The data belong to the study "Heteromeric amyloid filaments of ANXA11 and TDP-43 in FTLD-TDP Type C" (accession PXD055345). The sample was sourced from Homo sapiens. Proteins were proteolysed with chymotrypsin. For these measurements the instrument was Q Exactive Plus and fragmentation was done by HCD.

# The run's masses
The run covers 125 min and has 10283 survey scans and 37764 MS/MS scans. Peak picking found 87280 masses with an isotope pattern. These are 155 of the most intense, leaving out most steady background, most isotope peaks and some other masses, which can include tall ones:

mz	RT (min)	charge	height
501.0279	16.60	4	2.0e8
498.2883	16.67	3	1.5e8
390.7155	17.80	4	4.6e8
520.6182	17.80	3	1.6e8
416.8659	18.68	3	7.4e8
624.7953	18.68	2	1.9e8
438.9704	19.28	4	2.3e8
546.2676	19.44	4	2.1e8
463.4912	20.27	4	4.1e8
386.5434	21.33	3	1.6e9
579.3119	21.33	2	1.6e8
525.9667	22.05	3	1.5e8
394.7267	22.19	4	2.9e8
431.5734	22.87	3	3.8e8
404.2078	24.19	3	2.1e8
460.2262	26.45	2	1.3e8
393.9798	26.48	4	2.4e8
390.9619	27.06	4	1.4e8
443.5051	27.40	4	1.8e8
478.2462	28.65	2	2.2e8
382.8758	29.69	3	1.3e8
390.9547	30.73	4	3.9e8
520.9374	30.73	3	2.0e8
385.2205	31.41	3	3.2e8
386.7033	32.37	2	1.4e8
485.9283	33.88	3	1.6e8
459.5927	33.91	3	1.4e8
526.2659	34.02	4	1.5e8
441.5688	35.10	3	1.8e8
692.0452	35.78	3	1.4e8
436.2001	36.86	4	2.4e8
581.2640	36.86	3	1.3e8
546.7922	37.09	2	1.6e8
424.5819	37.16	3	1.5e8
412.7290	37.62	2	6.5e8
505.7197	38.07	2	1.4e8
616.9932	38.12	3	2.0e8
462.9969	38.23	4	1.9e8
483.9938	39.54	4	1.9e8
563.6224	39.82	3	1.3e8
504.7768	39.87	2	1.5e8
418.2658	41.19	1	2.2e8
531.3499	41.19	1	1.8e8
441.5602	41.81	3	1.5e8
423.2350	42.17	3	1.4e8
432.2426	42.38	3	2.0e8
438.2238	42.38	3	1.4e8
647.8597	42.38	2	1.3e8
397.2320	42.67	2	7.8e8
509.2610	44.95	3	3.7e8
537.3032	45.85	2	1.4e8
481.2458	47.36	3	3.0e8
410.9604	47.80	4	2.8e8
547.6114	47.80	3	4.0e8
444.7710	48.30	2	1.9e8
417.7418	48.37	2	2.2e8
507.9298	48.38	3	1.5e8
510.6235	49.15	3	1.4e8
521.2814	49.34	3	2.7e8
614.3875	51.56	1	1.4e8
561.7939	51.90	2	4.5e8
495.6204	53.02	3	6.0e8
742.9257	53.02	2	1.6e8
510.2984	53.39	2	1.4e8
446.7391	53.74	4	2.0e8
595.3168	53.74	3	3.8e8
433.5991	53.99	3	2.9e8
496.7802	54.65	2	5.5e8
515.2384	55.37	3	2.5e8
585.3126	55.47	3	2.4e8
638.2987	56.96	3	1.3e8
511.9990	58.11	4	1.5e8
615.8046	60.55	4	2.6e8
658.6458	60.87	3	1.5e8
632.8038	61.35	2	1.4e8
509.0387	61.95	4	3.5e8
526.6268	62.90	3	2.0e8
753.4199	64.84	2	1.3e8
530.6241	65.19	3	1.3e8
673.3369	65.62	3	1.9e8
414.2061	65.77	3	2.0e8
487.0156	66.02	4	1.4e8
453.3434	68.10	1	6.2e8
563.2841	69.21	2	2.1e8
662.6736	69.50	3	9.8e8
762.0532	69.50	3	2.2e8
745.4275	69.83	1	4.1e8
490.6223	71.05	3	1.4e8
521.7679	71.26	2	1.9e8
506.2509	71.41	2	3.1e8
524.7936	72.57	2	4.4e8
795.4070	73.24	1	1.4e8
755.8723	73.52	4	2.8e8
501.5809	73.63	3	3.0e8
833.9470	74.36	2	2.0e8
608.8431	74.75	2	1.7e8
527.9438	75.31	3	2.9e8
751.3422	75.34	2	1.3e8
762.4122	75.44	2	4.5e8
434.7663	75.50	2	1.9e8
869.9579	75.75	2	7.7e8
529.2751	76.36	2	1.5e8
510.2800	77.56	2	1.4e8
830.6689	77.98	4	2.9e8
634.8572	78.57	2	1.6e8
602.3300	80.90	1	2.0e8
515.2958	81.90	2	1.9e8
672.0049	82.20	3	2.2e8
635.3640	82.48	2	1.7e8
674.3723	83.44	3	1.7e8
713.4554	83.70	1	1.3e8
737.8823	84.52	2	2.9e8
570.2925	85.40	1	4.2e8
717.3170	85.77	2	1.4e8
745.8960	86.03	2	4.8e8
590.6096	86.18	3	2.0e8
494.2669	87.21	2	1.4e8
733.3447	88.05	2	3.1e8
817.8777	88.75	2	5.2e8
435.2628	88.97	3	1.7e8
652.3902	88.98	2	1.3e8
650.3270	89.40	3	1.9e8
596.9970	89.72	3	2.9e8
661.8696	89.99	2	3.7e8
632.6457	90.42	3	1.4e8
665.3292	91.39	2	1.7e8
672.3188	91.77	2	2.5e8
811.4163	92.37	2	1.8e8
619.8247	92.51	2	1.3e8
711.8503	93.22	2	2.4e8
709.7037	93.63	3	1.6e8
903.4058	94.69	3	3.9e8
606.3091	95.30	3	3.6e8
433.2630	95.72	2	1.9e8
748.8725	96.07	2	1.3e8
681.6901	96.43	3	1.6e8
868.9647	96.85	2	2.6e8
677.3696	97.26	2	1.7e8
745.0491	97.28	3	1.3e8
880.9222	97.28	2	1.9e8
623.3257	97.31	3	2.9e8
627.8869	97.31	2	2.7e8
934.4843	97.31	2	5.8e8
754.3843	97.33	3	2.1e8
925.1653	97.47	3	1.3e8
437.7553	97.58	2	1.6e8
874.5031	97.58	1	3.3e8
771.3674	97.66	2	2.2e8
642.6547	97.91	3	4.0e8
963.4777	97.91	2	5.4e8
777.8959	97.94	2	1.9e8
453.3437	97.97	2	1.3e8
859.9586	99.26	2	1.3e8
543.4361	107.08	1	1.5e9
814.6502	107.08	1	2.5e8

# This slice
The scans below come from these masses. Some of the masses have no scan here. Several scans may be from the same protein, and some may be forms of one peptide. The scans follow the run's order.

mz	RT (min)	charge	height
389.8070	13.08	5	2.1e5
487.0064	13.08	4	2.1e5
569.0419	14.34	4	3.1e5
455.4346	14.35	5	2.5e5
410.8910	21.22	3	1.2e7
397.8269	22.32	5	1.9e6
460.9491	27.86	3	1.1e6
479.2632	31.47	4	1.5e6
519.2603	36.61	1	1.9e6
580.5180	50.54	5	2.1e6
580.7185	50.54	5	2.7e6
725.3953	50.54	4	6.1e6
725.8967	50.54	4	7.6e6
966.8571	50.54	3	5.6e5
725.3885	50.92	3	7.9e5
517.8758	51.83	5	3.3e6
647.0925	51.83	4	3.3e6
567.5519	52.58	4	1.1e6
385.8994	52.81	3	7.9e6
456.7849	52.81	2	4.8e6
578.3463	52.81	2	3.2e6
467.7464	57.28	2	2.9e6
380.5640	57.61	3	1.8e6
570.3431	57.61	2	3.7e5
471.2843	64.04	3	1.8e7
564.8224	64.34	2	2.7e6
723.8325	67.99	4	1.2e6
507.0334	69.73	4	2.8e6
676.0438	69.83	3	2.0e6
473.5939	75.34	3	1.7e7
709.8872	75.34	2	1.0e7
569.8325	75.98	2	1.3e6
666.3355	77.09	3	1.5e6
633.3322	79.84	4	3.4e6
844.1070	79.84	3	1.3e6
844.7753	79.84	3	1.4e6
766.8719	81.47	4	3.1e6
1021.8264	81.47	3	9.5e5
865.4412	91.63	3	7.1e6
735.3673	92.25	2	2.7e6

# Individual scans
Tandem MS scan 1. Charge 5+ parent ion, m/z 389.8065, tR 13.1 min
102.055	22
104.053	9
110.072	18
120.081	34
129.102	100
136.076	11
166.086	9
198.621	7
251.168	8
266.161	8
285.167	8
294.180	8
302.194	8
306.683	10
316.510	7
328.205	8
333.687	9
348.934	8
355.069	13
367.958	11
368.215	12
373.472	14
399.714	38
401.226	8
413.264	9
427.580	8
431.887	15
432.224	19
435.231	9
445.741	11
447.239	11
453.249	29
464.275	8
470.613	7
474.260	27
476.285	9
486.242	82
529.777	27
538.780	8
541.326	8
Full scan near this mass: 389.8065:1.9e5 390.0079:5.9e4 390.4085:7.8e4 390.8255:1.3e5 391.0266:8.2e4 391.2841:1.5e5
Proposed sequence: RQKQAADAEMEKHKKF
ID confidence: secure
Runners-up: n/a
Labelled peaks:
* 166.086 = y1 +F
* 294.180 = y2 +K
* 474.260 = y7^2
* 316.510 = y7^3
* 538.780 = y8^2 +E
* 285.167 = b2 +RQ
* 413.264 = b3 +K
* 541.326 = b4 +Q
* 306.683 = b5^2 +A
* 399.714 = b7^2 +AD
* 435.231 = b8^2 +A
* 529.777 = y8-H2O^2
* 198.621 = b3-NH3^2
* 333.687 = b6-NH3^2
* 102.055 = immonium E
* 104.053 = immonium M
* 110.072 = immonium H
* 120.081 = immonium F

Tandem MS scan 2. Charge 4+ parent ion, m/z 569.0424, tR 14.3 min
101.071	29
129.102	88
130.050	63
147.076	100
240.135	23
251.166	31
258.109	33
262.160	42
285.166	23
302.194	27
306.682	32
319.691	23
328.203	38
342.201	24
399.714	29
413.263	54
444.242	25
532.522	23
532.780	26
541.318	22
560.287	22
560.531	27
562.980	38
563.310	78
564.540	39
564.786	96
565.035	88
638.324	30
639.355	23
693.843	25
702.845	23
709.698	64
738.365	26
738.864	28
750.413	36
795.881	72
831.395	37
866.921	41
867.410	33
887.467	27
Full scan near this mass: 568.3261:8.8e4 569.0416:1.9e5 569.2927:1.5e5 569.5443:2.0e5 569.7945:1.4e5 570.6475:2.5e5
Against scan 1, this peptide measures about 328.14 Da heavier. Shared peaks include scan 1's b2, b3, b4, b5^2 and b7^2. Moved by the same mass, divided by the ion's charge: scan 1's y7^2 to 638.324 (y10^2 here), y8^2 to 702.845 (y11^2 here).
Proposed sequence: RQKQAADAEMEKHKKFAEQ
ID confidence: secure
Runners-up: n/a
Labelled peaks:
* 147.076 = y1 +Q
* 750.413 = y6
* 887.467 = y7 +H
* 444.242 = y7^2
* 638.324 = y10^2 +MEK
* 702.845 = y11^2 +E
* 738.365 = y12^2 +A
* 795.881 = y13^2 +D
* 831.395 = y14^2 +A
* 866.921 = y15^2 +A
* 285.166 = b2 +RQ
* 413.263 = b3 +K
* 541.318 = b4 +Q
* 306.682 = b5^2 +A
* 342.201 = b6^2 +A
* 399.714 = b7^2 +D
* 693.843 = b12^2
* 709.698 = b18^3
* 130.050 = y1-NH3
* 258.109 = y2-H2O
* 262.160 = b4-H2O^2
* 564.540 = precursor-H2O^4
* 564.786 = precursor-NH3^4
* 101.071 = immonium Q
* 565.035 = precursor-NH3^4 isotope
* 738.864 = y12^2 isotope

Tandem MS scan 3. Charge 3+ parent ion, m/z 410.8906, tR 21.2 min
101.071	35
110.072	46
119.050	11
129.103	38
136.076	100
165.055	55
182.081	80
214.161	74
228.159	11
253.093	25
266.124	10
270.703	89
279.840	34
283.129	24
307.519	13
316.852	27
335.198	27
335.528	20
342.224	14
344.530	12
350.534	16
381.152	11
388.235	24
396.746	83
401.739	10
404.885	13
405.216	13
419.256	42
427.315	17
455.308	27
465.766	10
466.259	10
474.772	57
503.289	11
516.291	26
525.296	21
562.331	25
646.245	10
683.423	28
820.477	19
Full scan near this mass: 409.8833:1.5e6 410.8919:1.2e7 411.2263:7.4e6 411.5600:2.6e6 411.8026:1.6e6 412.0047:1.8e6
Proposed sequence: RKGLIDHQTY
ID confidence: secure
Runners-up: n/a
Labelled peaks:
* 182.081 = y1 +Y
* 283.129 = y2 +T
* 342.224 = b3 +RKG
* 455.308 = b4 +L
* 228.159 = b4^2
* 683.423 = b6 +ID
* 820.477 = b7 +H
* 474.772 = b8^2 +Q
* 525.296 = b9^2 +T
* 646.245 = y5-NH3
* 401.739 = b7-H2O^2
* 465.766 = b8-H2O^2
* 466.259 = b8-NH3^2
* 516.291 = b9-H2O^2
* 427.315 = a4
* 404.885 = precursor-H2O^3
* 405.216 = precursor-NH3^3
* 253.093 = int(DH)
* 266.124 = int(HQ)
* 381.152 = int(DHQ)
* 101.071 = immonium Q
* 110.072 = immonium H
* 136.076 = immonium Y

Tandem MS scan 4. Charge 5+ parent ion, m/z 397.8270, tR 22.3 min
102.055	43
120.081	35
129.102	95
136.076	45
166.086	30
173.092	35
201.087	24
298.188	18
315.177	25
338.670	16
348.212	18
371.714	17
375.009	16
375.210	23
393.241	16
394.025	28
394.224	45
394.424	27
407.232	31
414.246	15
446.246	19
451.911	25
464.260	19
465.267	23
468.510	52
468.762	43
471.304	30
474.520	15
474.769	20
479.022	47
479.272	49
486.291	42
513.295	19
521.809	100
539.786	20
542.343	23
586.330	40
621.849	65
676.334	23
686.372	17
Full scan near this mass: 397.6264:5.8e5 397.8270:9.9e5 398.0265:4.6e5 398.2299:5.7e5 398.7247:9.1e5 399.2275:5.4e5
Proposed sequence: ASRVKAEAEAAREKQRAL picked at isotope +1
ID confidence: probable
Runners-up: n/a
Labelled peaks:
* 486.291 = y8^2
* 521.809 = y9^2 +A
* 348.212 = y9^3
* 586.330 = y10^2 +E
* 621.849 = y11^2 +A
* 686.372 = y12^2 +E
* 315.177 = b3 +ASR
* 414.246 = b4 +V
* 542.343 = b5 +K
* 371.714 = b7^2 +AE
* 407.232 = b8^2 +A
* 513.295 = y9-NH3^2
* 298.188 = b6-H2O^2
* 394.025 = precursor-H2O^5
* 394.224 = precursor-NH3^5
* 471.304 = int(SRVK)
* 102.055 = immonium E
* 394.424 = precursor-NH3^5 isotope

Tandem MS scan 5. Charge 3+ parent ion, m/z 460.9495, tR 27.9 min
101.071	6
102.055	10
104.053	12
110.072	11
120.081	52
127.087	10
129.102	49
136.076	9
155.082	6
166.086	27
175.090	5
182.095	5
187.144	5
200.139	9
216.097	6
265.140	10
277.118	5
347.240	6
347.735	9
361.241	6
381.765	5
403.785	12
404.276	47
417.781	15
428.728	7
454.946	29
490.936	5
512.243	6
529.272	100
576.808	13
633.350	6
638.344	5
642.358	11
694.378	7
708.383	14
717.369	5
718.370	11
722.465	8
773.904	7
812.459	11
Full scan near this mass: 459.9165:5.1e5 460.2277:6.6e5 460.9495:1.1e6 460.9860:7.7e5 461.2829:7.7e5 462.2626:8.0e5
Proposed sequence: QALKKGLIPREQ
ID confidence: probable
Runners-up: n/a
Labelled peaks:
* 529.272 = y4
* 265.140 = y4^2
* 642.358 = y5 +I
* 812.459 = y7 +GL
* 512.243 = y4-NH3
* 182.095 = b2-H2O
* 722.465 = b7-NH3
* 361.241 = b7-H2O^2
* 417.781 = b8-H2O^2
* 101.071 = a1
* 454.946 = precursor-H2O^3
* 102.055 = immonium E

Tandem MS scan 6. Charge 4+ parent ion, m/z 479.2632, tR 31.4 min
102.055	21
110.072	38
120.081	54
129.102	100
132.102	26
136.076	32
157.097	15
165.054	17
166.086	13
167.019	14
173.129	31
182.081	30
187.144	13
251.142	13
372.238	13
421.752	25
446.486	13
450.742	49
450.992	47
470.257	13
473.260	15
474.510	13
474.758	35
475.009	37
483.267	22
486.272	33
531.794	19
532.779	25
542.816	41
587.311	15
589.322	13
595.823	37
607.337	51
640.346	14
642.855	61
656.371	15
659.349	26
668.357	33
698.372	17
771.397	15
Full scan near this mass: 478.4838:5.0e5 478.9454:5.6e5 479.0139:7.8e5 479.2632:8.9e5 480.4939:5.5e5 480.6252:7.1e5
Proposed sequence: RSKEQAELEAARQRQL picked at isotope +1
ID confidence: secure
Runners-up: n/a
Labelled peaks:
* 132.102 = y1 +L
* 421.752 = y7^2
* 486.272 = y8^2 +E
* 542.816 = y9^2 +L
* 607.337 = y10^2 +E
* 642.855 = y11^2 +A
* 372.238 = b3 +RSK
* 251.142 = b4^2 +E
* 698.372 = y12-NH3^2
* 483.267 = b4-H2O
* 474.510 = precursor-H2O^4
* 474.758 = precursor-NH3^4
* 102.055 = immonium E
* 475.009 = precursor-NH3^4 isotope

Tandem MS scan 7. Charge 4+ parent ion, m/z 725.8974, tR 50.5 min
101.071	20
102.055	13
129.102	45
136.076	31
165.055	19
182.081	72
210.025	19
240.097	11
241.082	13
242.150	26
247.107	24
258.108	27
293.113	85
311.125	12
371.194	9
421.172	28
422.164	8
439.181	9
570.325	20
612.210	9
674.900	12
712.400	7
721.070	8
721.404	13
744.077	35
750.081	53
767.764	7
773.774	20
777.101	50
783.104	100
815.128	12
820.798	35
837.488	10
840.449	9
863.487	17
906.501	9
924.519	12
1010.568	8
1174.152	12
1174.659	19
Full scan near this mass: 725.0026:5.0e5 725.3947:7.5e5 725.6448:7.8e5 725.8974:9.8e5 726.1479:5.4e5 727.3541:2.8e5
Proposed sequence: KAQLEPVASPAKKPKVQSGSESVIQEY picked at isotope +2
ID confidence: probable
Runners-up: n/a
Labelled peaks:
* 182.081 = y1 +Y
* 311.125 = y2 +E
* 439.181 = y3 +Q
* 570.325 = b5
* 837.488 = b8 +PVA
* 924.519 = b9 +S
* 674.900 = b13^2
* 721.070 = b21^3
* 750.081 = b22^3 +S
* 1174.152 = b23^2 +V
* 783.104 = b23^3
* 820.798 = b24^3 +I
* 863.487 = b25^3 +Q
* 906.501 = b26^3 +E
* 293.113 = y2-H2O
* 421.172 = y3-H2O
* 240.097 = int(QE-H2O)
* 242.150 = int(QL)
* 258.108 = int(QE)
* 371.194 = int(QLE)
* 101.071 = immonium Q
* 102.055 = immonium E
* 136.076 = immonium Y
* 721.404 = b21^3 isotope
* 1174.659 = b23^2 isotope

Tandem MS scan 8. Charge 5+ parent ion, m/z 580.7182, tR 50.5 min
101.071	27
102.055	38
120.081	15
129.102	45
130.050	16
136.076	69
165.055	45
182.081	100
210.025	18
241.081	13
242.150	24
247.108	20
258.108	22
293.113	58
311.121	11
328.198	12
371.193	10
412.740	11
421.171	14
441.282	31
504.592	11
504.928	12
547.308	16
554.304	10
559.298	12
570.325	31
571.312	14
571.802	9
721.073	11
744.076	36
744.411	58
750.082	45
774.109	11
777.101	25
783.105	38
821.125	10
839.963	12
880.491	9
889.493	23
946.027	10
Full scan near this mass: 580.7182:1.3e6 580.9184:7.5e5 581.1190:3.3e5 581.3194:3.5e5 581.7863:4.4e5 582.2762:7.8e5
Proposed sequence: KAQLEPVASPAKKPKVQSGSESVIQEY picked at isotope +1
ID confidence: probable
Runners-up: n/a
Labelled peaks:
* 182.081 = y1 +Y
* 311.121 = y2 +E
* 328.198 = b3 +KAQ
* 441.282 = b4 +L
* 570.325 = b5 +E
* 721.073 = b21^3
* 750.082 = b22^3 +S
* 783.105 = b23^3 +V
* 293.113 = y2-H2O
* 421.171 = y3-H2O
* 242.150 = int(QL)
* 258.108 = int(QE)
* 371.193 = int(QLE)
* 101.071 = immonium Q
* 102.055 = immonium E
* 136.076 = immonium Y

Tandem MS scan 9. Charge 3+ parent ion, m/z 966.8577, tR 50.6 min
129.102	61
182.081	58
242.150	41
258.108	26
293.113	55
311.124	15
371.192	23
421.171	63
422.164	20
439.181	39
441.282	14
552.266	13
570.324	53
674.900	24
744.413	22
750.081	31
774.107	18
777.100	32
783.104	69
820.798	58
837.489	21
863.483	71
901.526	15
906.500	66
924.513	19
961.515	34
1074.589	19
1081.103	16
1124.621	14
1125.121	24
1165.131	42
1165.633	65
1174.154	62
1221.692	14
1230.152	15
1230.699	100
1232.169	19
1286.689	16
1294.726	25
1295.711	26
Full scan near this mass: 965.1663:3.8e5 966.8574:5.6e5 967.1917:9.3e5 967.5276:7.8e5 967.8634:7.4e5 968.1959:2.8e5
Proposed sequence: KAQLEPVASPAKKPKVQSGSESVIQEY
ID confidence: probable
Runners-up: n/a
Labelled peaks:
* 182.081 = y1 +Y
* 311.124 = y2 +E
* 439.181 = y3 +Q
* 552.266 = y4 +I
* 1165.131 = y22^2
* 441.282 = b4
* 570.324 = b5 +E
* 837.489 = b8 +PVA
* 924.513 = b9 +S
* 674.900 = b13^2
* 1081.103 = b21^2
* 1124.621 = b22^2 +S
* 1174.154 = b23^2 +V
* 1230.699 = b24^2 +I
* 1294.726 = b25^2 +Q
* 293.113 = y2-H2O
* 421.171 = y3-H2O
* 906.500 = b9-H2O
* 1074.589 = b11-H2O
* 1165.633 = b23-NH3^2
* 1221.692 = b24-H2O^2
* 242.150 = int(QL)
* 258.108 = int(QE)
* 371.192 = int(QLE)
* 1125.121 = b22^2 isotope

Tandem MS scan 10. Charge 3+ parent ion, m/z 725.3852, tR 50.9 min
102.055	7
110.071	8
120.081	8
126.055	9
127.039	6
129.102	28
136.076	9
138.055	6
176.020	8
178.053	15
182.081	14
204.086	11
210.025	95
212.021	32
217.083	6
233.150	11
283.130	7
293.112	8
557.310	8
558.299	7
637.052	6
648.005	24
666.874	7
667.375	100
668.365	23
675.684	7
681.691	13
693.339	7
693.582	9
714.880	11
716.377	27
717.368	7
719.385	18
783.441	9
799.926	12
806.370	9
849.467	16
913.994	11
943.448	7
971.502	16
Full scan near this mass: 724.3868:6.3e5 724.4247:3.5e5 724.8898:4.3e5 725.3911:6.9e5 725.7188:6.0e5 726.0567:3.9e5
Proposed sequence: RKASDSELERQKGLVEDTL
ID confidence: probable
Runners-up: n/a
Labelled peaks:
* 233.150 = y2 +TL
* 558.299 = b5
* 714.880 = b12^2
* 799.926 = b14^2 +GL
* 849.467 = b15^2 +V
* 913.994 = b16^2 +E
* 971.502 = b17^2 +D
* 719.385 = precursor-H2O^3
* 102.055 = immonium E

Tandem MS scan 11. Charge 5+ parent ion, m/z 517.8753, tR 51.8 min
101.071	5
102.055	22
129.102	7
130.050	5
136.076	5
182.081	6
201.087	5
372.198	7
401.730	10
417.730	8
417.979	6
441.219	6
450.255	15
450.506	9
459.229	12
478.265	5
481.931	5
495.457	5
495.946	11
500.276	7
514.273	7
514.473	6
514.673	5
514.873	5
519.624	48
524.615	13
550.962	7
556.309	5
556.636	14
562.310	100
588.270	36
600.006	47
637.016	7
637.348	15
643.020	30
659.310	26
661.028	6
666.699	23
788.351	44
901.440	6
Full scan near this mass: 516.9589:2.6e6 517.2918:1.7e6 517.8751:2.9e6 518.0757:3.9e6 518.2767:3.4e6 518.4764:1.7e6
Proposed sequence: RQSSEAEIQAKARQAEAAERSRL
ID confidence: probable
Runners-up: n/a
Labelled peaks:
* 401.730 = y7^2
* 495.946 = y13^3
* 519.624 = y14^3 +A
* 562.310 = y15^3 +Q
* 600.006 = y16^3 +I
* 643.020 = y17^3 +E
* 666.699 = y18^3 +A
* 372.198 = b3 +RQS
* 459.229 = b4 +S
* 588.270 = b5 +E
* 659.310 = b6 +A
* 788.351 = b7 +E
* 901.440 = b8 +I
* 441.219 = b4-H2O
* 514.273 = precursor-H2O^5
* 514.473 = precursor-NH3^5
* 201.087 = int(EA)
* 101.071 = immonium Q
* 102.055 = immonium E
* 514.673 = precursor-NH3^5 isotope
* 514.873 = precursor-NH3^5 2nd isotope

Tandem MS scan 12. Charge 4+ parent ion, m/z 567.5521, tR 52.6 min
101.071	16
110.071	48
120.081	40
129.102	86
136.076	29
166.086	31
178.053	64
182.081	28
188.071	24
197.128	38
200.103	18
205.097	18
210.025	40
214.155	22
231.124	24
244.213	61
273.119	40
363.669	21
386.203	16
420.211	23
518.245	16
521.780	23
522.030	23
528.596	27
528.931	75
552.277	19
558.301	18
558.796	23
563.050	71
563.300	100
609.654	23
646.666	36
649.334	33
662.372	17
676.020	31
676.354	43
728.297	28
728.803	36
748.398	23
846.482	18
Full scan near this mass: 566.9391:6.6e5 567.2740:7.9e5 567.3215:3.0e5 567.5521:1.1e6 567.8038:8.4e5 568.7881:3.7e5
Proposed sequence: QLAQEAAQKRLQAEEKAHAF
ID confidence: uncertain
Runners-up: n/a
Labelled peaks:
* 166.086 = y1 +F
* 609.654 = y16^3
* 676.020 = y18^3 +AQ
* 552.277 = b5-H2O
* 101.071 = a1
* 214.155 = a2
* 563.050 = precursor-H2O^4
* 563.300 = precursor-NH3^4
* 110.071 = immonium H
* 120.081 = immonium F
* 676.354 = y18^3 isotope
Likely co-fragmented peptide: TGNLVTNKTW, 2+, precursor 567.30. Ions: y1 205.097, b3 273.119, b4 386.203, y5 649.334, y6 748.398

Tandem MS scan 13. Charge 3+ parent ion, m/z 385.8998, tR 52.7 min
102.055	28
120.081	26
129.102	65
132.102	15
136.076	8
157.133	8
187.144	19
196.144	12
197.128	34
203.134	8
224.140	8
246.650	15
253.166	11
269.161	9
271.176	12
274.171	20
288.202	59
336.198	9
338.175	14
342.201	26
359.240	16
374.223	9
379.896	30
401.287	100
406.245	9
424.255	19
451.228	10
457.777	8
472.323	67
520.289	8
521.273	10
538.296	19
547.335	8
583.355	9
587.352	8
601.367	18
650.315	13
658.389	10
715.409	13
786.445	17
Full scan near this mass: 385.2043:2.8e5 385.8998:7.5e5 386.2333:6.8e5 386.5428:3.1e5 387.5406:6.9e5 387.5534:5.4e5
Proposed sequence: QLKANEALRL
ID confidence: secure
Runners-up: n/a
Labelled peaks:
* 132.102 = y1 +L
* 288.202 = y2 +R
* 401.287 = y3 +L
* 472.323 = y4 +A
* 601.367 = y5 +E
* 715.409 = y6 +N
* 786.445 = y7 +A
* 457.777 = y8^2 +K
* 271.176 = y2-NH3
* 583.355 = y5-H2O
* 224.140 = b2-H2O
* 424.255 = b4-NH3
* 538.296 = b5-NH3
* 269.161 = b5-H2O^2
* 379.896 = precursor-H2O^3
* 102.055 = immonium E

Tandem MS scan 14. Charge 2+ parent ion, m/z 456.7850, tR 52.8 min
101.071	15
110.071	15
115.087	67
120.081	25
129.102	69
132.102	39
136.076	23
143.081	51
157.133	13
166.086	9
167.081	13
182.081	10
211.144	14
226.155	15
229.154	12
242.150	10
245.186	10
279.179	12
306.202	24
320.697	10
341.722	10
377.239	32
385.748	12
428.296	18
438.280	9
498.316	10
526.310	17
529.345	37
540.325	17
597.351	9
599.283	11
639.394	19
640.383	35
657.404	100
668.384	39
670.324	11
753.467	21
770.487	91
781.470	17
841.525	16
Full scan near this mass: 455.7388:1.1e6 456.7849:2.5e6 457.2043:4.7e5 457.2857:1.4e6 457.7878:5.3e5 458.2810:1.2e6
Proposed sequence: AALQRQLL
ID confidence: secure
Runners-up: n/a
Labelled peaks:
* 132.102 = y1 +L
* 245.186 = y2 +L
* 529.345 = y4 +RQ
* 657.404 = y5 +Q
* 770.487 = y6 +L
* 385.748 = y6^2
* 841.525 = y7 +A
* 143.081 = b2 +AA
* 540.325 = b5 +LQR
* 668.384 = b6 +Q
* 781.470 = b7 +L
* 640.383 = y5-NH3
* 753.467 = y6-NH3
* 115.087 = a2
* 242.150 = int(LQ)
* 526.310 = int(LQRQ)
* 101.071 = immonium Q

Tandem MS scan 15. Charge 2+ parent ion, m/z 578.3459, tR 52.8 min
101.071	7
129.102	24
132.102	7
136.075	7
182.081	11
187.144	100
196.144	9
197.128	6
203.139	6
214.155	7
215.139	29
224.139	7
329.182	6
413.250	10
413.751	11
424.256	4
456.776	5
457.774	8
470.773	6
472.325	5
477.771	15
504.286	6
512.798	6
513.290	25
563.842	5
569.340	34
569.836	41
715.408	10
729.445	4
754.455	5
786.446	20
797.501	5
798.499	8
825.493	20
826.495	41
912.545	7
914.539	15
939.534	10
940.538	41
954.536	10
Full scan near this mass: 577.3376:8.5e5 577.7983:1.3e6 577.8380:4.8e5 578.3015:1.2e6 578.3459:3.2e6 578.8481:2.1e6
Same neutral mass as scan 13, in a different charge state and at about the same time. Recurring here: that scan's y1, y4, y6, y7 and y8^2.
Proposed sequence: QLKANEALRL
ID confidence: secure
Runners-up: n/a
Labelled peaks:
* 132.102 = y1 +L
* 472.325 = y4 +ALR
* 715.408 = y6 +NE
* 786.446 = y7 +A
* 914.539 = y8 +K
* 457.774 = y8^2
* 512.798 = b9^2
* 224.139 = b2-H2O
* 424.256 = b4-NH3
* 504.286 = b9-NH3^2
* 101.071 = a1
* 214.155 = a2
* 569.340 = precursor-H2O^2
* 569.836 = precursor-NH3^2

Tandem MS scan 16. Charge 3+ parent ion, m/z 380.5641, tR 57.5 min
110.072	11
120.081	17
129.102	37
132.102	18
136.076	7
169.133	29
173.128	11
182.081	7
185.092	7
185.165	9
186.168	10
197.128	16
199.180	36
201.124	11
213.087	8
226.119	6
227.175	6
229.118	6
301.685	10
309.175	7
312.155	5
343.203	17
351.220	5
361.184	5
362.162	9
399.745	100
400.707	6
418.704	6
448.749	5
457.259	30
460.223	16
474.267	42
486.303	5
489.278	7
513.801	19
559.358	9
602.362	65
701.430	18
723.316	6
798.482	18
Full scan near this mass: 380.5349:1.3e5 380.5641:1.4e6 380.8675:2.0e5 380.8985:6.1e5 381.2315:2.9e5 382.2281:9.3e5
Proposed sequence: LLDPVKGERL
ID confidence: secure
Runners-up: n/a
Labelled peaks:
* 132.102 = y1 +L
* 474.267 = y4 +GER
* 602.362 = y5 +K
* 301.685 = y5^2
* 701.430 = y6 +V
* 351.220 = y6^2
* 798.482 = y7 +P
* 399.745 = y7^2
* 457.259 = y8^2 +D
* 513.801 = y9^2 +L
* 227.175 = b2 +LL
* 448.749 = y8-NH3^2
* 199.180 = a2
* 169.133 = int(PV-CO)
* 185.092 = int(DP-CO)
* 197.128 = int(PV)
* 201.124 = int(LD-CO)
* 213.087 = int(DP)
* 229.118 = int(LD)
* 312.155 = int(DPV)

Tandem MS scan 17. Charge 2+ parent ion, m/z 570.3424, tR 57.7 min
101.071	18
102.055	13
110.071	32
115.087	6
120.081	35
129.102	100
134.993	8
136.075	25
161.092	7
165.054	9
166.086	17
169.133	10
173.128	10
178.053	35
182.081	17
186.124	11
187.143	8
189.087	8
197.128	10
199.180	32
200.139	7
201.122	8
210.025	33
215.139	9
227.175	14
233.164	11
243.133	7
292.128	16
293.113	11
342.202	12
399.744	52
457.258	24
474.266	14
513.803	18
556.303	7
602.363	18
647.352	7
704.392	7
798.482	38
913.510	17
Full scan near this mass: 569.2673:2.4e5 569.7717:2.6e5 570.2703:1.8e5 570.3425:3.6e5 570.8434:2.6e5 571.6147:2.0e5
The same neutral mass as scan 16, at another charge and at about the same time. The peaks in common include that scan's b2, y4, y5, y7, y7^2, y8^2 and y9^2.
Proposed sequence: LLDPVKGERL
ID confidence: secure
Runners-up: n/a
Labelled peaks:
* 474.266 = y4
* 602.363 = y5 +K
* 798.482 = y7 +PV
* 399.744 = y7^2
* 913.510 = y8 +D
* 457.258 = y8^2
* 513.803 = y9^2 +L
* 227.175 = b2 +LL
* 342.202 = b3 +D
* 199.180 = a2
* 102.055 = immonium E

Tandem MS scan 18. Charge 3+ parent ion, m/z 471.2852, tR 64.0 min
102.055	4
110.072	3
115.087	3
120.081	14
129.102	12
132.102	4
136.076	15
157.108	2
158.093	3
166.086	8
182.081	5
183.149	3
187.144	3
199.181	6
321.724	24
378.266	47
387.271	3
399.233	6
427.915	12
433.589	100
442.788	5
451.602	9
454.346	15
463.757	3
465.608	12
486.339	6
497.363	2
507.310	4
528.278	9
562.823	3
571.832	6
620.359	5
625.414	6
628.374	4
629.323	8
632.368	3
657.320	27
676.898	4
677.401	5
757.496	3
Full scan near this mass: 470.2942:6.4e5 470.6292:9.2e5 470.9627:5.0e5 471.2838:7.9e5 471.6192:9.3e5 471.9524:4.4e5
Proposed sequence: RIEEEIRVVRL
ID confidence: secure
Runners-up: n/a
Labelled peaks:
* 132.102 = y1 +L
* 387.271 = y3 +VR
* 486.339 = y4 +V
* 321.724 = y5^2 +R
* 378.266 = y6^2 +I
* 442.788 = y7^2 +E
* 507.310 = y8^2 +E
* 571.832 = y9^2 +E
* 628.374 = y10^2 +I
* 399.233 = b3 +RIE
* 528.278 = b4 +E
* 657.320 = b5 +E
* 463.757 = b7^2 +IR
* 562.823 = b9^2 +VV
* 625.414 = y5-NH3
* 632.368 = b10-NH3^2
* 629.323 = a5
* 465.608 = precursor-NH3^3
* 102.055 = immonium E

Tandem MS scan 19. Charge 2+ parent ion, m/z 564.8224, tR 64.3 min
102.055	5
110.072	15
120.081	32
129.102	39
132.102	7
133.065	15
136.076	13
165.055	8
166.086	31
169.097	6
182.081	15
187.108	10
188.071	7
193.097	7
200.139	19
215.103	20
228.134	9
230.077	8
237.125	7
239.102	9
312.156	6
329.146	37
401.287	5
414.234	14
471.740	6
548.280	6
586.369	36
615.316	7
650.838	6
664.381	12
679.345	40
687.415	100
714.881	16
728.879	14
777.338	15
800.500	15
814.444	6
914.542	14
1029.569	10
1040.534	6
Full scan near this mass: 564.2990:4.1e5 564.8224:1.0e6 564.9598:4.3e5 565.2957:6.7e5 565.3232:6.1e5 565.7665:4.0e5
Proposed sequence: VDNITGQRLL
ID confidence: secure
Runners-up: n/a
Labelled peaks:
* 132.102 = y1 +L
* 401.287 = y3 +RL
* 586.369 = y5 +GQ
* 687.415 = y6 +T
* 800.500 = y7 +I
* 914.542 = y8 +N
* 1029.569 = y9 +D
* 215.103 = b2 +VD
* 329.146 = b3 +N
* 187.108 = a2

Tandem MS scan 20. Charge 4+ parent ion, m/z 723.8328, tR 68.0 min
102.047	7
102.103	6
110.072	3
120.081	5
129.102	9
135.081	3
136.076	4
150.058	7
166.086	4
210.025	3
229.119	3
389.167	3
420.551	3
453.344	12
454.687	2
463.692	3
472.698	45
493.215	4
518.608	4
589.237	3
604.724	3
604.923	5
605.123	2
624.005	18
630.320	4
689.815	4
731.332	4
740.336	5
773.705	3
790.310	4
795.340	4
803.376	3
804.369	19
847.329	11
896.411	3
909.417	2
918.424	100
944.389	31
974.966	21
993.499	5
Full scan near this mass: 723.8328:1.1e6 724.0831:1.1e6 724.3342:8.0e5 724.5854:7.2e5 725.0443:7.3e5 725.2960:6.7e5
Proposed sequence: TEEETRRAFEETQIDIPGGGSHGGSTM
ID confidence: probable
Runners-up: n/a
Labelled peaks:
* 150.058 = y1 +M
* 589.237 = y6
* 790.310 = y9 +GGS
* 847.329 = y10 +G
* 944.389 = y11 +P
* 472.698 = y11^2
* 689.815 = b11^2
* 740.336 = b12^2 +T
* 804.369 = b13^2 +Q
* 918.424 = b15^2 +ID
* 974.966 = b16^2 +I
* 463.692 = y11-H2O^2
* 731.332 = b12-H2O^2
* 909.417 = b15-H2O^2
* 229.119 = int(ID)
* 493.215 = int(PGGGSH)
* 110.072 = immonium H
* 120.081 = immonium F

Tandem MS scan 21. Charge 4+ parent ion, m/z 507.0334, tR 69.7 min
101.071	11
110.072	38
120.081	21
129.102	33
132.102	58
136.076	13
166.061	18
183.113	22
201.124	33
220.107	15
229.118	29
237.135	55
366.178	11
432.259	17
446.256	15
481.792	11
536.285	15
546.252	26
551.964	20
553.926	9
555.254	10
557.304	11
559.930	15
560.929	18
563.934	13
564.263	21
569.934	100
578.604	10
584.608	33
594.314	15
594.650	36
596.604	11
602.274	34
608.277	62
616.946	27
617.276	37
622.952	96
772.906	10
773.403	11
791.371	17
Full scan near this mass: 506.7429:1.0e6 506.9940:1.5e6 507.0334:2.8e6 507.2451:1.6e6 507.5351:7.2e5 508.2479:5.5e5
Proposed sequence: VHEAVKAGVVGPELHEQLL
ID confidence: probable
Runners-up: n/a
Labelled peaks:
* 132.102 = y1 +L
* 237.135 = b2 +VH
* 366.178 = b3 +E
* 536.285 = b5 +AV
* 446.256 = b9^2
* 594.314 = b17^3
* 101.071 = immonium Q
* 110.072 = immonium H

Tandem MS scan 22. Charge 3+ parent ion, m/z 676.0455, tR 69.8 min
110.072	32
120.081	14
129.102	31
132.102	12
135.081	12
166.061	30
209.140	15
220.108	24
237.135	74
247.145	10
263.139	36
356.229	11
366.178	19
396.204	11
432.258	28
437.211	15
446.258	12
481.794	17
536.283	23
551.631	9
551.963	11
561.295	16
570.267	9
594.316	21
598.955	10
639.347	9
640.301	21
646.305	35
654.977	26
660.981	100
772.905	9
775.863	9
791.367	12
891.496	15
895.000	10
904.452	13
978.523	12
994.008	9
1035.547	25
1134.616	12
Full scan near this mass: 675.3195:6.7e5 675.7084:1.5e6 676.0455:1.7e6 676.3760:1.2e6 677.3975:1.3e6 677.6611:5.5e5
Proposed sequence: VHEAVKAGVVGPELHEQLL picked at isotope +1
ID confidence: secure
Runners-up: n/a
Labelled peaks:
* 132.102 = y1 +L
* 639.347 = y5
* 978.523 = y8 +PEL
* 1035.547 = y9 +G
* 1134.616 = y10 +V
* 895.000 = y17^2
* 237.135 = b2 +VH
* 366.178 = b3 +E
* 437.211 = b4 +A
* 536.283 = b5 +V
* 446.258 = b9^2
* 209.140 = a2
* 356.229 = int(VKAG)
* 110.072 = immonium H

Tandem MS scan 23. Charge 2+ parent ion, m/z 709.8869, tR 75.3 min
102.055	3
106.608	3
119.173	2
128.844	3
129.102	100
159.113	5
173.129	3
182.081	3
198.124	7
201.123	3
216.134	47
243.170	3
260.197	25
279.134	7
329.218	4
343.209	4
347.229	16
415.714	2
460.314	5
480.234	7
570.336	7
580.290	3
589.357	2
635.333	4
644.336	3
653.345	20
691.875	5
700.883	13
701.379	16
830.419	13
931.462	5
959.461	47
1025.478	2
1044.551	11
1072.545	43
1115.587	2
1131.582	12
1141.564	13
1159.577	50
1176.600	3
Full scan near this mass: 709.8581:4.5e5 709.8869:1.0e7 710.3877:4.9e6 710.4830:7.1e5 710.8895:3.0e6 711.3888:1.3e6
Proposed sequence: SVRVQMEELSKL
ID confidence: secure
Runners-up: n/a
Labelled peaks:
* 260.197 = y2 +KL
* 347.229 = y3 +S
* 460.314 = y4 +L
* 589.357 = y5 +E
* 343.209 = b3 +SVR
* 570.336 = b5 +VQ
* 701.379 = b6 +M
* 830.419 = b7 +E
* 415.714 = b7^2
* 959.461 = b8 +E
* 480.234 = b8^2
* 1072.545 = b9 +L
* 1159.577 = b10 +S
* 580.290 = b10^2
* 644.336 = b11^2 +K
* 243.170 = y2-NH3
* 329.218 = y3-H2O
* 1141.564 = b10-H2O
* 635.333 = b11-H2O^2
* 159.113 = a2
* 931.462 = a8
* 1044.551 = a9
* 1131.582 = a10
* 700.883 = precursor-H2O^2
* 173.129 = int(LS-CO)
* 198.124 = int(SK-H2O)
* 201.123 = int(LS)
* 216.134 = int(SK)
* 102.055 = immonium E

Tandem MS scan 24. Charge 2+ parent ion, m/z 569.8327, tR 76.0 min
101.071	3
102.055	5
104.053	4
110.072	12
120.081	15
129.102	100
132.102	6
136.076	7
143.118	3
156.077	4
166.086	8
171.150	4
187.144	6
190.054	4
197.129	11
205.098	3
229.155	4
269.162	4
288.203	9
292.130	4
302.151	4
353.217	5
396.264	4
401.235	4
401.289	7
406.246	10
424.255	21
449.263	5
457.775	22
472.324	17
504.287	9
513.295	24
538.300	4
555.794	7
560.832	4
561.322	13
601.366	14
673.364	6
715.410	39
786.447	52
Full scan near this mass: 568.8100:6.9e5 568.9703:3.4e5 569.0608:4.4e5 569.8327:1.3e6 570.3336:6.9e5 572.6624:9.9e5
Compared with scan 15, this peptide measures about 17.03 Da lighter. Shared peaks include scan 15's y1, y4, y6, y7 and y8^2. Shifted by that mass, divided by the ion's charge: that scan's b9^2 to 504.287.
Proposed sequence: (-17.03)-QLKANEALRL
ID confidence: secure
Runners-up: n/a
Labelled peaks:
* 132.102 = y1 +L
* 288.203 = y2 +R
* 401.289 = y3 +L
* 472.324 = y4 +A
* 601.366 = y5 +E
* 715.410 = y6 +N
* 786.447 = y7 +A
* 457.775 = y8^2 +K
* 353.217 = b3 +(-17.03)-QLK
* 424.255 = b4 +A
* 538.300 = b5 +N
* 504.287 = b9^2
* 449.263 = y8-NH3^2
* 406.246 = b4-H2O
* 197.129 = a2
* 396.264 = a4
* 560.832 = precursor-H2O^2
* 561.322 = precursor-NH3^2
* 101.071 = immonium Q
* 102.055 = immonium E

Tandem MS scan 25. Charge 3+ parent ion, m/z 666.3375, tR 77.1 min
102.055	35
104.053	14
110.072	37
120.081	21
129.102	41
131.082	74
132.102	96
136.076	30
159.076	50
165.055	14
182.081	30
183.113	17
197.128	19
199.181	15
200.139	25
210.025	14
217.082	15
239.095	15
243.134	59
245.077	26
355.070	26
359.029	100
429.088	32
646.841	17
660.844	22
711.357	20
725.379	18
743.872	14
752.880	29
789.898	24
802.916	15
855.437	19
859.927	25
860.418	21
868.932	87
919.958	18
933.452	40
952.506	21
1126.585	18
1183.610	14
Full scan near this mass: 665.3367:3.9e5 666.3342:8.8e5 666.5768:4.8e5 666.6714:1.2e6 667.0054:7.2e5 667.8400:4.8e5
Proposed sequence: SAEELQRLAQGHTTVDEL
ID confidence: probable
Runners-up: n/a
Labelled peaks:
* 132.102 = y1 +L
* 855.437 = y15^2
* 919.958 = y16^2 +E
* 159.076 = b2 +SA
* 1126.585 = b10
* 1183.610 = b11 +G
* 660.844 = b12^2 +H
* 711.357 = b13^2 +T
* 868.932 = b16^2 +TVD
* 933.452 = b17^2 +E
* 243.134 = y2-H2O
* 725.379 = y13-H2O^2
* 752.880 = b14-H2O^2
* 859.927 = b16-H2O^2
* 860.418 = b16-NH3^2
* 131.082 = a2
* 217.082 = int(DE-CO)
* 245.077 = int(DE)
* 102.055 = immonium E
* 110.072 = immonium H

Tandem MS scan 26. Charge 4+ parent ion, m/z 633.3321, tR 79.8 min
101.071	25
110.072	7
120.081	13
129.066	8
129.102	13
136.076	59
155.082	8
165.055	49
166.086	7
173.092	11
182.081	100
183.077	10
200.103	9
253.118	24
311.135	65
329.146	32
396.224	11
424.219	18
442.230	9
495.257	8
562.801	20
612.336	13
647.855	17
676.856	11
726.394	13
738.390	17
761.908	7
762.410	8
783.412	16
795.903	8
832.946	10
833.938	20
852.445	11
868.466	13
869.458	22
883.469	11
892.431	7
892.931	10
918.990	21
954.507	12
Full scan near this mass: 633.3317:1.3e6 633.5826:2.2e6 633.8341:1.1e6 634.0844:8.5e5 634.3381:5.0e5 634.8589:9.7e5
Proposed sequence: EAQIATGGVIDPVHSHRVPVDVAY
ID confidence: probable
Runners-up: n/a
Labelled peaks:
* 182.081 = y1 +Y
* 253.118 = y2 +A
* 762.410 = y7
* 795.903 = y14^2
* 852.445 = y15^2 +I
* 329.146 = b3 +EAQ
* 442.230 = b4 +I
* 562.801 = y10-H2O^2
* 183.077 = b2-H2O
* 311.135 = b3-H2O
* 424.219 = b4-H2O
* 495.257 = b5-H2O
* 173.092 = a2
* 200.103 = int(AQ)
* 101.071 = immonium Q
* 110.072 = immonium H
* 136.076 = immonium Y

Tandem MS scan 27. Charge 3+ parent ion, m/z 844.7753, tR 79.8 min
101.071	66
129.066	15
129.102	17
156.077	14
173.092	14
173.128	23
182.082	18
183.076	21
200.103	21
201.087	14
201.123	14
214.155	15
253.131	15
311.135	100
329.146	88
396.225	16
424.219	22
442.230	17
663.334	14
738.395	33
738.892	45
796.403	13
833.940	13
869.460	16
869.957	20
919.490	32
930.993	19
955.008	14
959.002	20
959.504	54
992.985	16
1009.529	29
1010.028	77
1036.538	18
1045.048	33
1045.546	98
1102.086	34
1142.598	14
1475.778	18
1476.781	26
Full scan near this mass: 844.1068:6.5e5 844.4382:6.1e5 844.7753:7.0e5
Proposed sequence: EAQIATGGVIDPVHSHRVPVDVAY picked at isotope +2
ID confidence: probable
Runners-up: n/a
Labelled peaks:
* 182.082 = y1 +Y
* 663.334 = y6
* 1142.598 = y10
* 738.395 = y13^2 +PVH
* 959.002 = y18^2
* 1009.529 = y19^2 +T
* 1045.048 = y20^2 +A
* 201.087 = b2 +EA
* 329.146 = b3 +Q
* 442.230 = b4 +I
* 1036.538 = y20-NH3^2
* 183.076 = b2-H2O
* 311.135 = b3-H2O
* 424.219 = b4-H2O
* 173.092 = a2
* 200.103 = int(AQ)
* 101.071 = immonium Q
* 738.892 = y13^2 isotope
* 959.504 = y18^2 isotope
* 1010.028 = y19^2 isotope
* 1045.546 = y20^2 isotope

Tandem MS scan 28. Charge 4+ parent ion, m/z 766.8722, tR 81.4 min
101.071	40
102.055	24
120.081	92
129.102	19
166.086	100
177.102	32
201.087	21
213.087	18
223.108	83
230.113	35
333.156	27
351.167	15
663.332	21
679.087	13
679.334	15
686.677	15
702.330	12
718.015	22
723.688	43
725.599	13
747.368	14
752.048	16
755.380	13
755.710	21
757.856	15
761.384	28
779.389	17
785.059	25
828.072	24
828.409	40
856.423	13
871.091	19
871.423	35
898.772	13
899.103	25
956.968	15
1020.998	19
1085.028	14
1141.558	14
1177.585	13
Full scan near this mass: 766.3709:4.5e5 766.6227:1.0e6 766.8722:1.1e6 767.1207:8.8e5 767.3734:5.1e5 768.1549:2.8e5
Proposed sequence: AQEQARRLQEDKEQMAQQLAEETQGF picked at isotope +2
ID confidence: probable
Runners-up: n/a
Labelled peaks:
* 166.086 = y1 +F
* 223.108 = y2 +G
* 351.167 = y3 +Q
* 663.332 = b11^2
* 956.968 = b16^2
* 1020.998 = b17^2 +Q
* 1085.028 = b18^2 +Q
* 723.688 = b18^3
* 761.384 = b19^3 +L
* 785.059 = b20^3 +A
* 828.072 = b21^3 +E
* 871.091 = b22^3 +E
* 333.156 = y3-H2O
* 201.087 = int(AE)
* 230.113 = int(TQ)
* 101.071 = immonium Q
* 102.055 = immonium E
* 120.081 = immonium F
* 828.409 = b21^3 isotope
* 871.423 = b22^3 isotope

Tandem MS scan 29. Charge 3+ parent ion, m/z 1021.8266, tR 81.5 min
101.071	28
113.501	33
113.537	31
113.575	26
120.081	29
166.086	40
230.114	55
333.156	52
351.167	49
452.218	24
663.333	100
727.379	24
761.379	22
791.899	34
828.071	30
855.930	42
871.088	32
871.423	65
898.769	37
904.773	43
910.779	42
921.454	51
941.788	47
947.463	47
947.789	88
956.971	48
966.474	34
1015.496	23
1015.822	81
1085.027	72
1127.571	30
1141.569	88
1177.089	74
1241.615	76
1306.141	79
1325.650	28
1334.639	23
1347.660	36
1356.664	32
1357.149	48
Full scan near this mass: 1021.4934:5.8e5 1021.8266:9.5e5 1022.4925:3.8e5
Proposed sequence: AQEQARRLQEDKEQMAQQLAEETQGF picked at isotope +1
ID confidence: secure
Runners-up: n/a
Labelled peaks:
* 166.086 = y1 +F
* 351.167 = y3 +QG
* 452.218 = y4 +T
* 1325.650 = b11
* 663.333 = b11^2
* 727.379 = b12^2 +K
* 791.899 = b13^2 +E
* 855.930 = b14^2 +Q
* 921.454 = b15^2 +M
* 956.971 = b16^2 +A
* 1085.027 = b18^2 +QQ
* 1141.569 = b19^2 +L
* 1177.089 = b20^2 +A
* 1241.615 = b21^2 +E
* 1306.141 = b22^2 +E
* 1356.664 = b23^2 +T
* 333.156 = y3-H2O
* 1347.660 = b23-H2O^2
* 1015.496 = precursor-H2O^3
* 1015.822 = precursor-NH3^3
* 230.114 = int(TQ)
* 101.071 = immonium Q
* 120.081 = immonium F

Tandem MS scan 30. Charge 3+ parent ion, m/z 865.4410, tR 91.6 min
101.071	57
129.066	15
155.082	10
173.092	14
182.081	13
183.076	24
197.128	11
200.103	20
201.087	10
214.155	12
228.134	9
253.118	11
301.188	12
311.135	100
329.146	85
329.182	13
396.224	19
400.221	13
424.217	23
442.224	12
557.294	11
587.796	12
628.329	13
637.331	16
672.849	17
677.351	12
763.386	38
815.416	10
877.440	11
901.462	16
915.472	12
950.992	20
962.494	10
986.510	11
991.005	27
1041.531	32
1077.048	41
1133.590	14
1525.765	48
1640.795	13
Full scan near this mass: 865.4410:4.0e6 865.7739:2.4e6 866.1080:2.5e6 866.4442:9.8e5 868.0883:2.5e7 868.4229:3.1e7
Proposed sequence: EAQIATGGIIDPEESHRLPVEVAY
ID confidence: secure
Runners-up: n/a
Labelled peaks:
* 182.081 = y1 +Y
* 253.118 = y2 +A
* 677.351 = y6
* 1525.765 = y13
* 763.386 = y13^2
* 1640.795 = y14 +D
* 877.440 = y15^2 +I
* 962.494 = y17^2 +GI
* 991.005 = y18^2 +G
* 1041.531 = y19^2 +T
* 1077.048 = y20^2 +A
* 1133.590 = y21^2 +I
* 201.087 = b2 +EA
* 329.146 = b3 +Q
* 183.076 = b2-H2O
* 311.135 = b3-H2O
* 424.217 = b4-H2O
* 173.092 = a2
* 197.128 = int(PV)
* 200.103 = int(AQ)
* 228.134 = int(GGI)
* 329.182 = int(TGGI)
* 101.071 = immonium Q

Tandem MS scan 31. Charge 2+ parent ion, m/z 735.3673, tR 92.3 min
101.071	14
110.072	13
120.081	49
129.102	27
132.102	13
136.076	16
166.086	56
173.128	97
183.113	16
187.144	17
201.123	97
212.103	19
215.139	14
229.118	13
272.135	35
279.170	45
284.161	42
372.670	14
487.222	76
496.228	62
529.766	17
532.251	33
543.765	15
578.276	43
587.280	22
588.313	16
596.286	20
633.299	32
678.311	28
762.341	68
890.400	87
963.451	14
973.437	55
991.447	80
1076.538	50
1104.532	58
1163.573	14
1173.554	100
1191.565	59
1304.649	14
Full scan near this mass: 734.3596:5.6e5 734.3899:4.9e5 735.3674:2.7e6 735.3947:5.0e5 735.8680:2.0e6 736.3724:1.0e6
Proposed sequence: RDPYTEQTISLF
ID confidence: secure
Runners-up: n/a
Labelled peaks:
* 166.086 = y1 +F
* 279.170 = y2 +L
* 272.135 = b2 +RD
* 532.251 = b4 +PY
* 633.299 = b5 +T
* 762.341 = b6 +E
* 890.400 = b7 +Q
* 991.447 = b8 +T
* 496.228 = b8^2
* 1104.532 = b9 +I
* 1191.565 = b10 +S
* 596.286 = b10^2
* 1304.649 = b11 +L
* 372.670 = b6-H2O^2
* 973.437 = b8-H2O
* 487.222 = b8-H2O^2
* 543.765 = b9-H2O^2
* 1173.554 = b10-H2O
* 587.280 = b10-H2O^2
* 963.451 = a8
* 1076.538 = a9
* 1163.573 = a10
* 173.128 = int(IS-CO)
* 183.113 = int(IS-H2O)
* 187.144 = int(TI-CO)
* 201.123 = int(IS)
* 215.139 = int(TI)
* 101.071 = immonium Q
* 120.081 = immonium F
* 136.076 = immonium Y

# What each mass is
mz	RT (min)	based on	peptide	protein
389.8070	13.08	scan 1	RQKQAADAEMEKHKKF	PLEC
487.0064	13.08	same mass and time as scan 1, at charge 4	RQKQAADAEMEKHKKF	PLEC
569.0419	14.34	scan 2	RQKQAADAEMEKHKKFAEQ	PLEC
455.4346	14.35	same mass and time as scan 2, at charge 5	RQKQAADAEMEKHKKFAEQ	PLEC
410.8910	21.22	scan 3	RKGLIDHQTY	PLEC
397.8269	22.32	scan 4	ASRVKAEAEAAREKQRAL picked at isotope +1	PLEC
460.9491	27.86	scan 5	QALKKGLIPREQ	PLEC
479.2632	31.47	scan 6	RSKEQAELEAARQRQL picked at isotope +1	PLEC
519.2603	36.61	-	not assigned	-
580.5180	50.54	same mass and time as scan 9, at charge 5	KAQLEPVASPAKKPKVQSGSESVIQEY	PLEC
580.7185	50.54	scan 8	KAQLEPVASPAKKPKVQSGSESVIQEY picked at isotope +1	PLEC
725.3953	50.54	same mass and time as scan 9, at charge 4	KAQLEPVASPAKKPKVQSGSESVIQEY	PLEC
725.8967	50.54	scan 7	KAQLEPVASPAKKPKVQSGSESVIQEY picked at isotope +2	PLEC
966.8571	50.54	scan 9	KAQLEPVASPAKKPKVQSGSESVIQEY	PLEC
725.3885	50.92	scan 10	RKASDSELERQKGLVEDTL	PLEC
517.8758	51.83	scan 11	RQSSEAEIQAKARQAEAAERSRL	PLEC
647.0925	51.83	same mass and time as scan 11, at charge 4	RQSSEAEIQAKARQAEAAERSRL	PLEC
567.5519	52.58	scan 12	QLAQEAAQKRLQAEEKAHAF (uncertain)	PLEC, if the peptide is right
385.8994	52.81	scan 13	QLKANEALRL	PLEC
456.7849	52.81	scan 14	AALQRQLL	PLEC
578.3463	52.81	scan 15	QLKANEALRL	PLEC
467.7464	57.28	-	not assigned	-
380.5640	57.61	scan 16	LLDPVKGERL	PLEC
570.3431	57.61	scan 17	LLDPVKGERL	PLEC
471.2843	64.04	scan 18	RIEEEIRVVRL	PLEC
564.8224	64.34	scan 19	VDNITGQRLL	PLEC
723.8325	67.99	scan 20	TEEETRRAFEETQIDIPGGGSHGGSTM	PLEC
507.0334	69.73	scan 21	VHEAVKAGVVGPELHEQLL	PLEC
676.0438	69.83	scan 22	VHEAVKAGVVGPELHEQLL picked at isotope +1	PLEC
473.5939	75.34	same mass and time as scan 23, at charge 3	SVRVQMEELSKL	PLEC
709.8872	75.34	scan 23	SVRVQMEELSKL	PLEC
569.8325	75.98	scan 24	(-17.03)-QLKANEALRL	PLEC
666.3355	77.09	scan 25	SAEELQRLAQGHTTVDEL	PLEC
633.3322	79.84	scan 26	EAQIATGGVIDPVHSHRVPVDVAY	PLEC (or a close relative)
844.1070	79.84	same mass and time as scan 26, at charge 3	EAQIATGGVIDPVHSHRVPVDVAY	PLEC (or a close relative)
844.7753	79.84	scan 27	EAQIATGGVIDPVHSHRVPVDVAY picked at isotope +2	PLEC (or a close relative)
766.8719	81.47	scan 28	AQEQARRLQEDKEQMAQQLAEETQGF picked at isotope +2	PLEC
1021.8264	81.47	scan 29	AQEQARRLQEDKEQMAQQLAEETQGF picked at isotope +1	PLEC
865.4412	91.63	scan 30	EAQIATGGIIDPEESHRLPVEVAY	PLEC
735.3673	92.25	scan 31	RDPYTEQTISLF	PLEC

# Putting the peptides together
- Scans 1, 2, 3, 4, 5, 6, 7, 8, 9, 10, 11, 13, 14, 15, 16, 17, 18, 19, 20, 21, 22, 23, 24, 25, 26, 27, 28, 29, 30 and 31: 22 peptides of Plectin (PLEC, Q15149). These scans cover residues 1427-1453, 1563-1596, 1655-1672, 1772-1781, 2036-2054, 2097-2112, 2295-2313, 2369-2380, 2476-2501, 2802-2819, 2851-2858, 2944-2967, 3255-3266, 3546-3564, 3696-3722, 3870-3879, 3909-3920, 4181-4204, 4296-4305 and 4440-4449 of its 4684 residues. 1 of the peptides could also come from a close relative. Scan 12 may belong here too.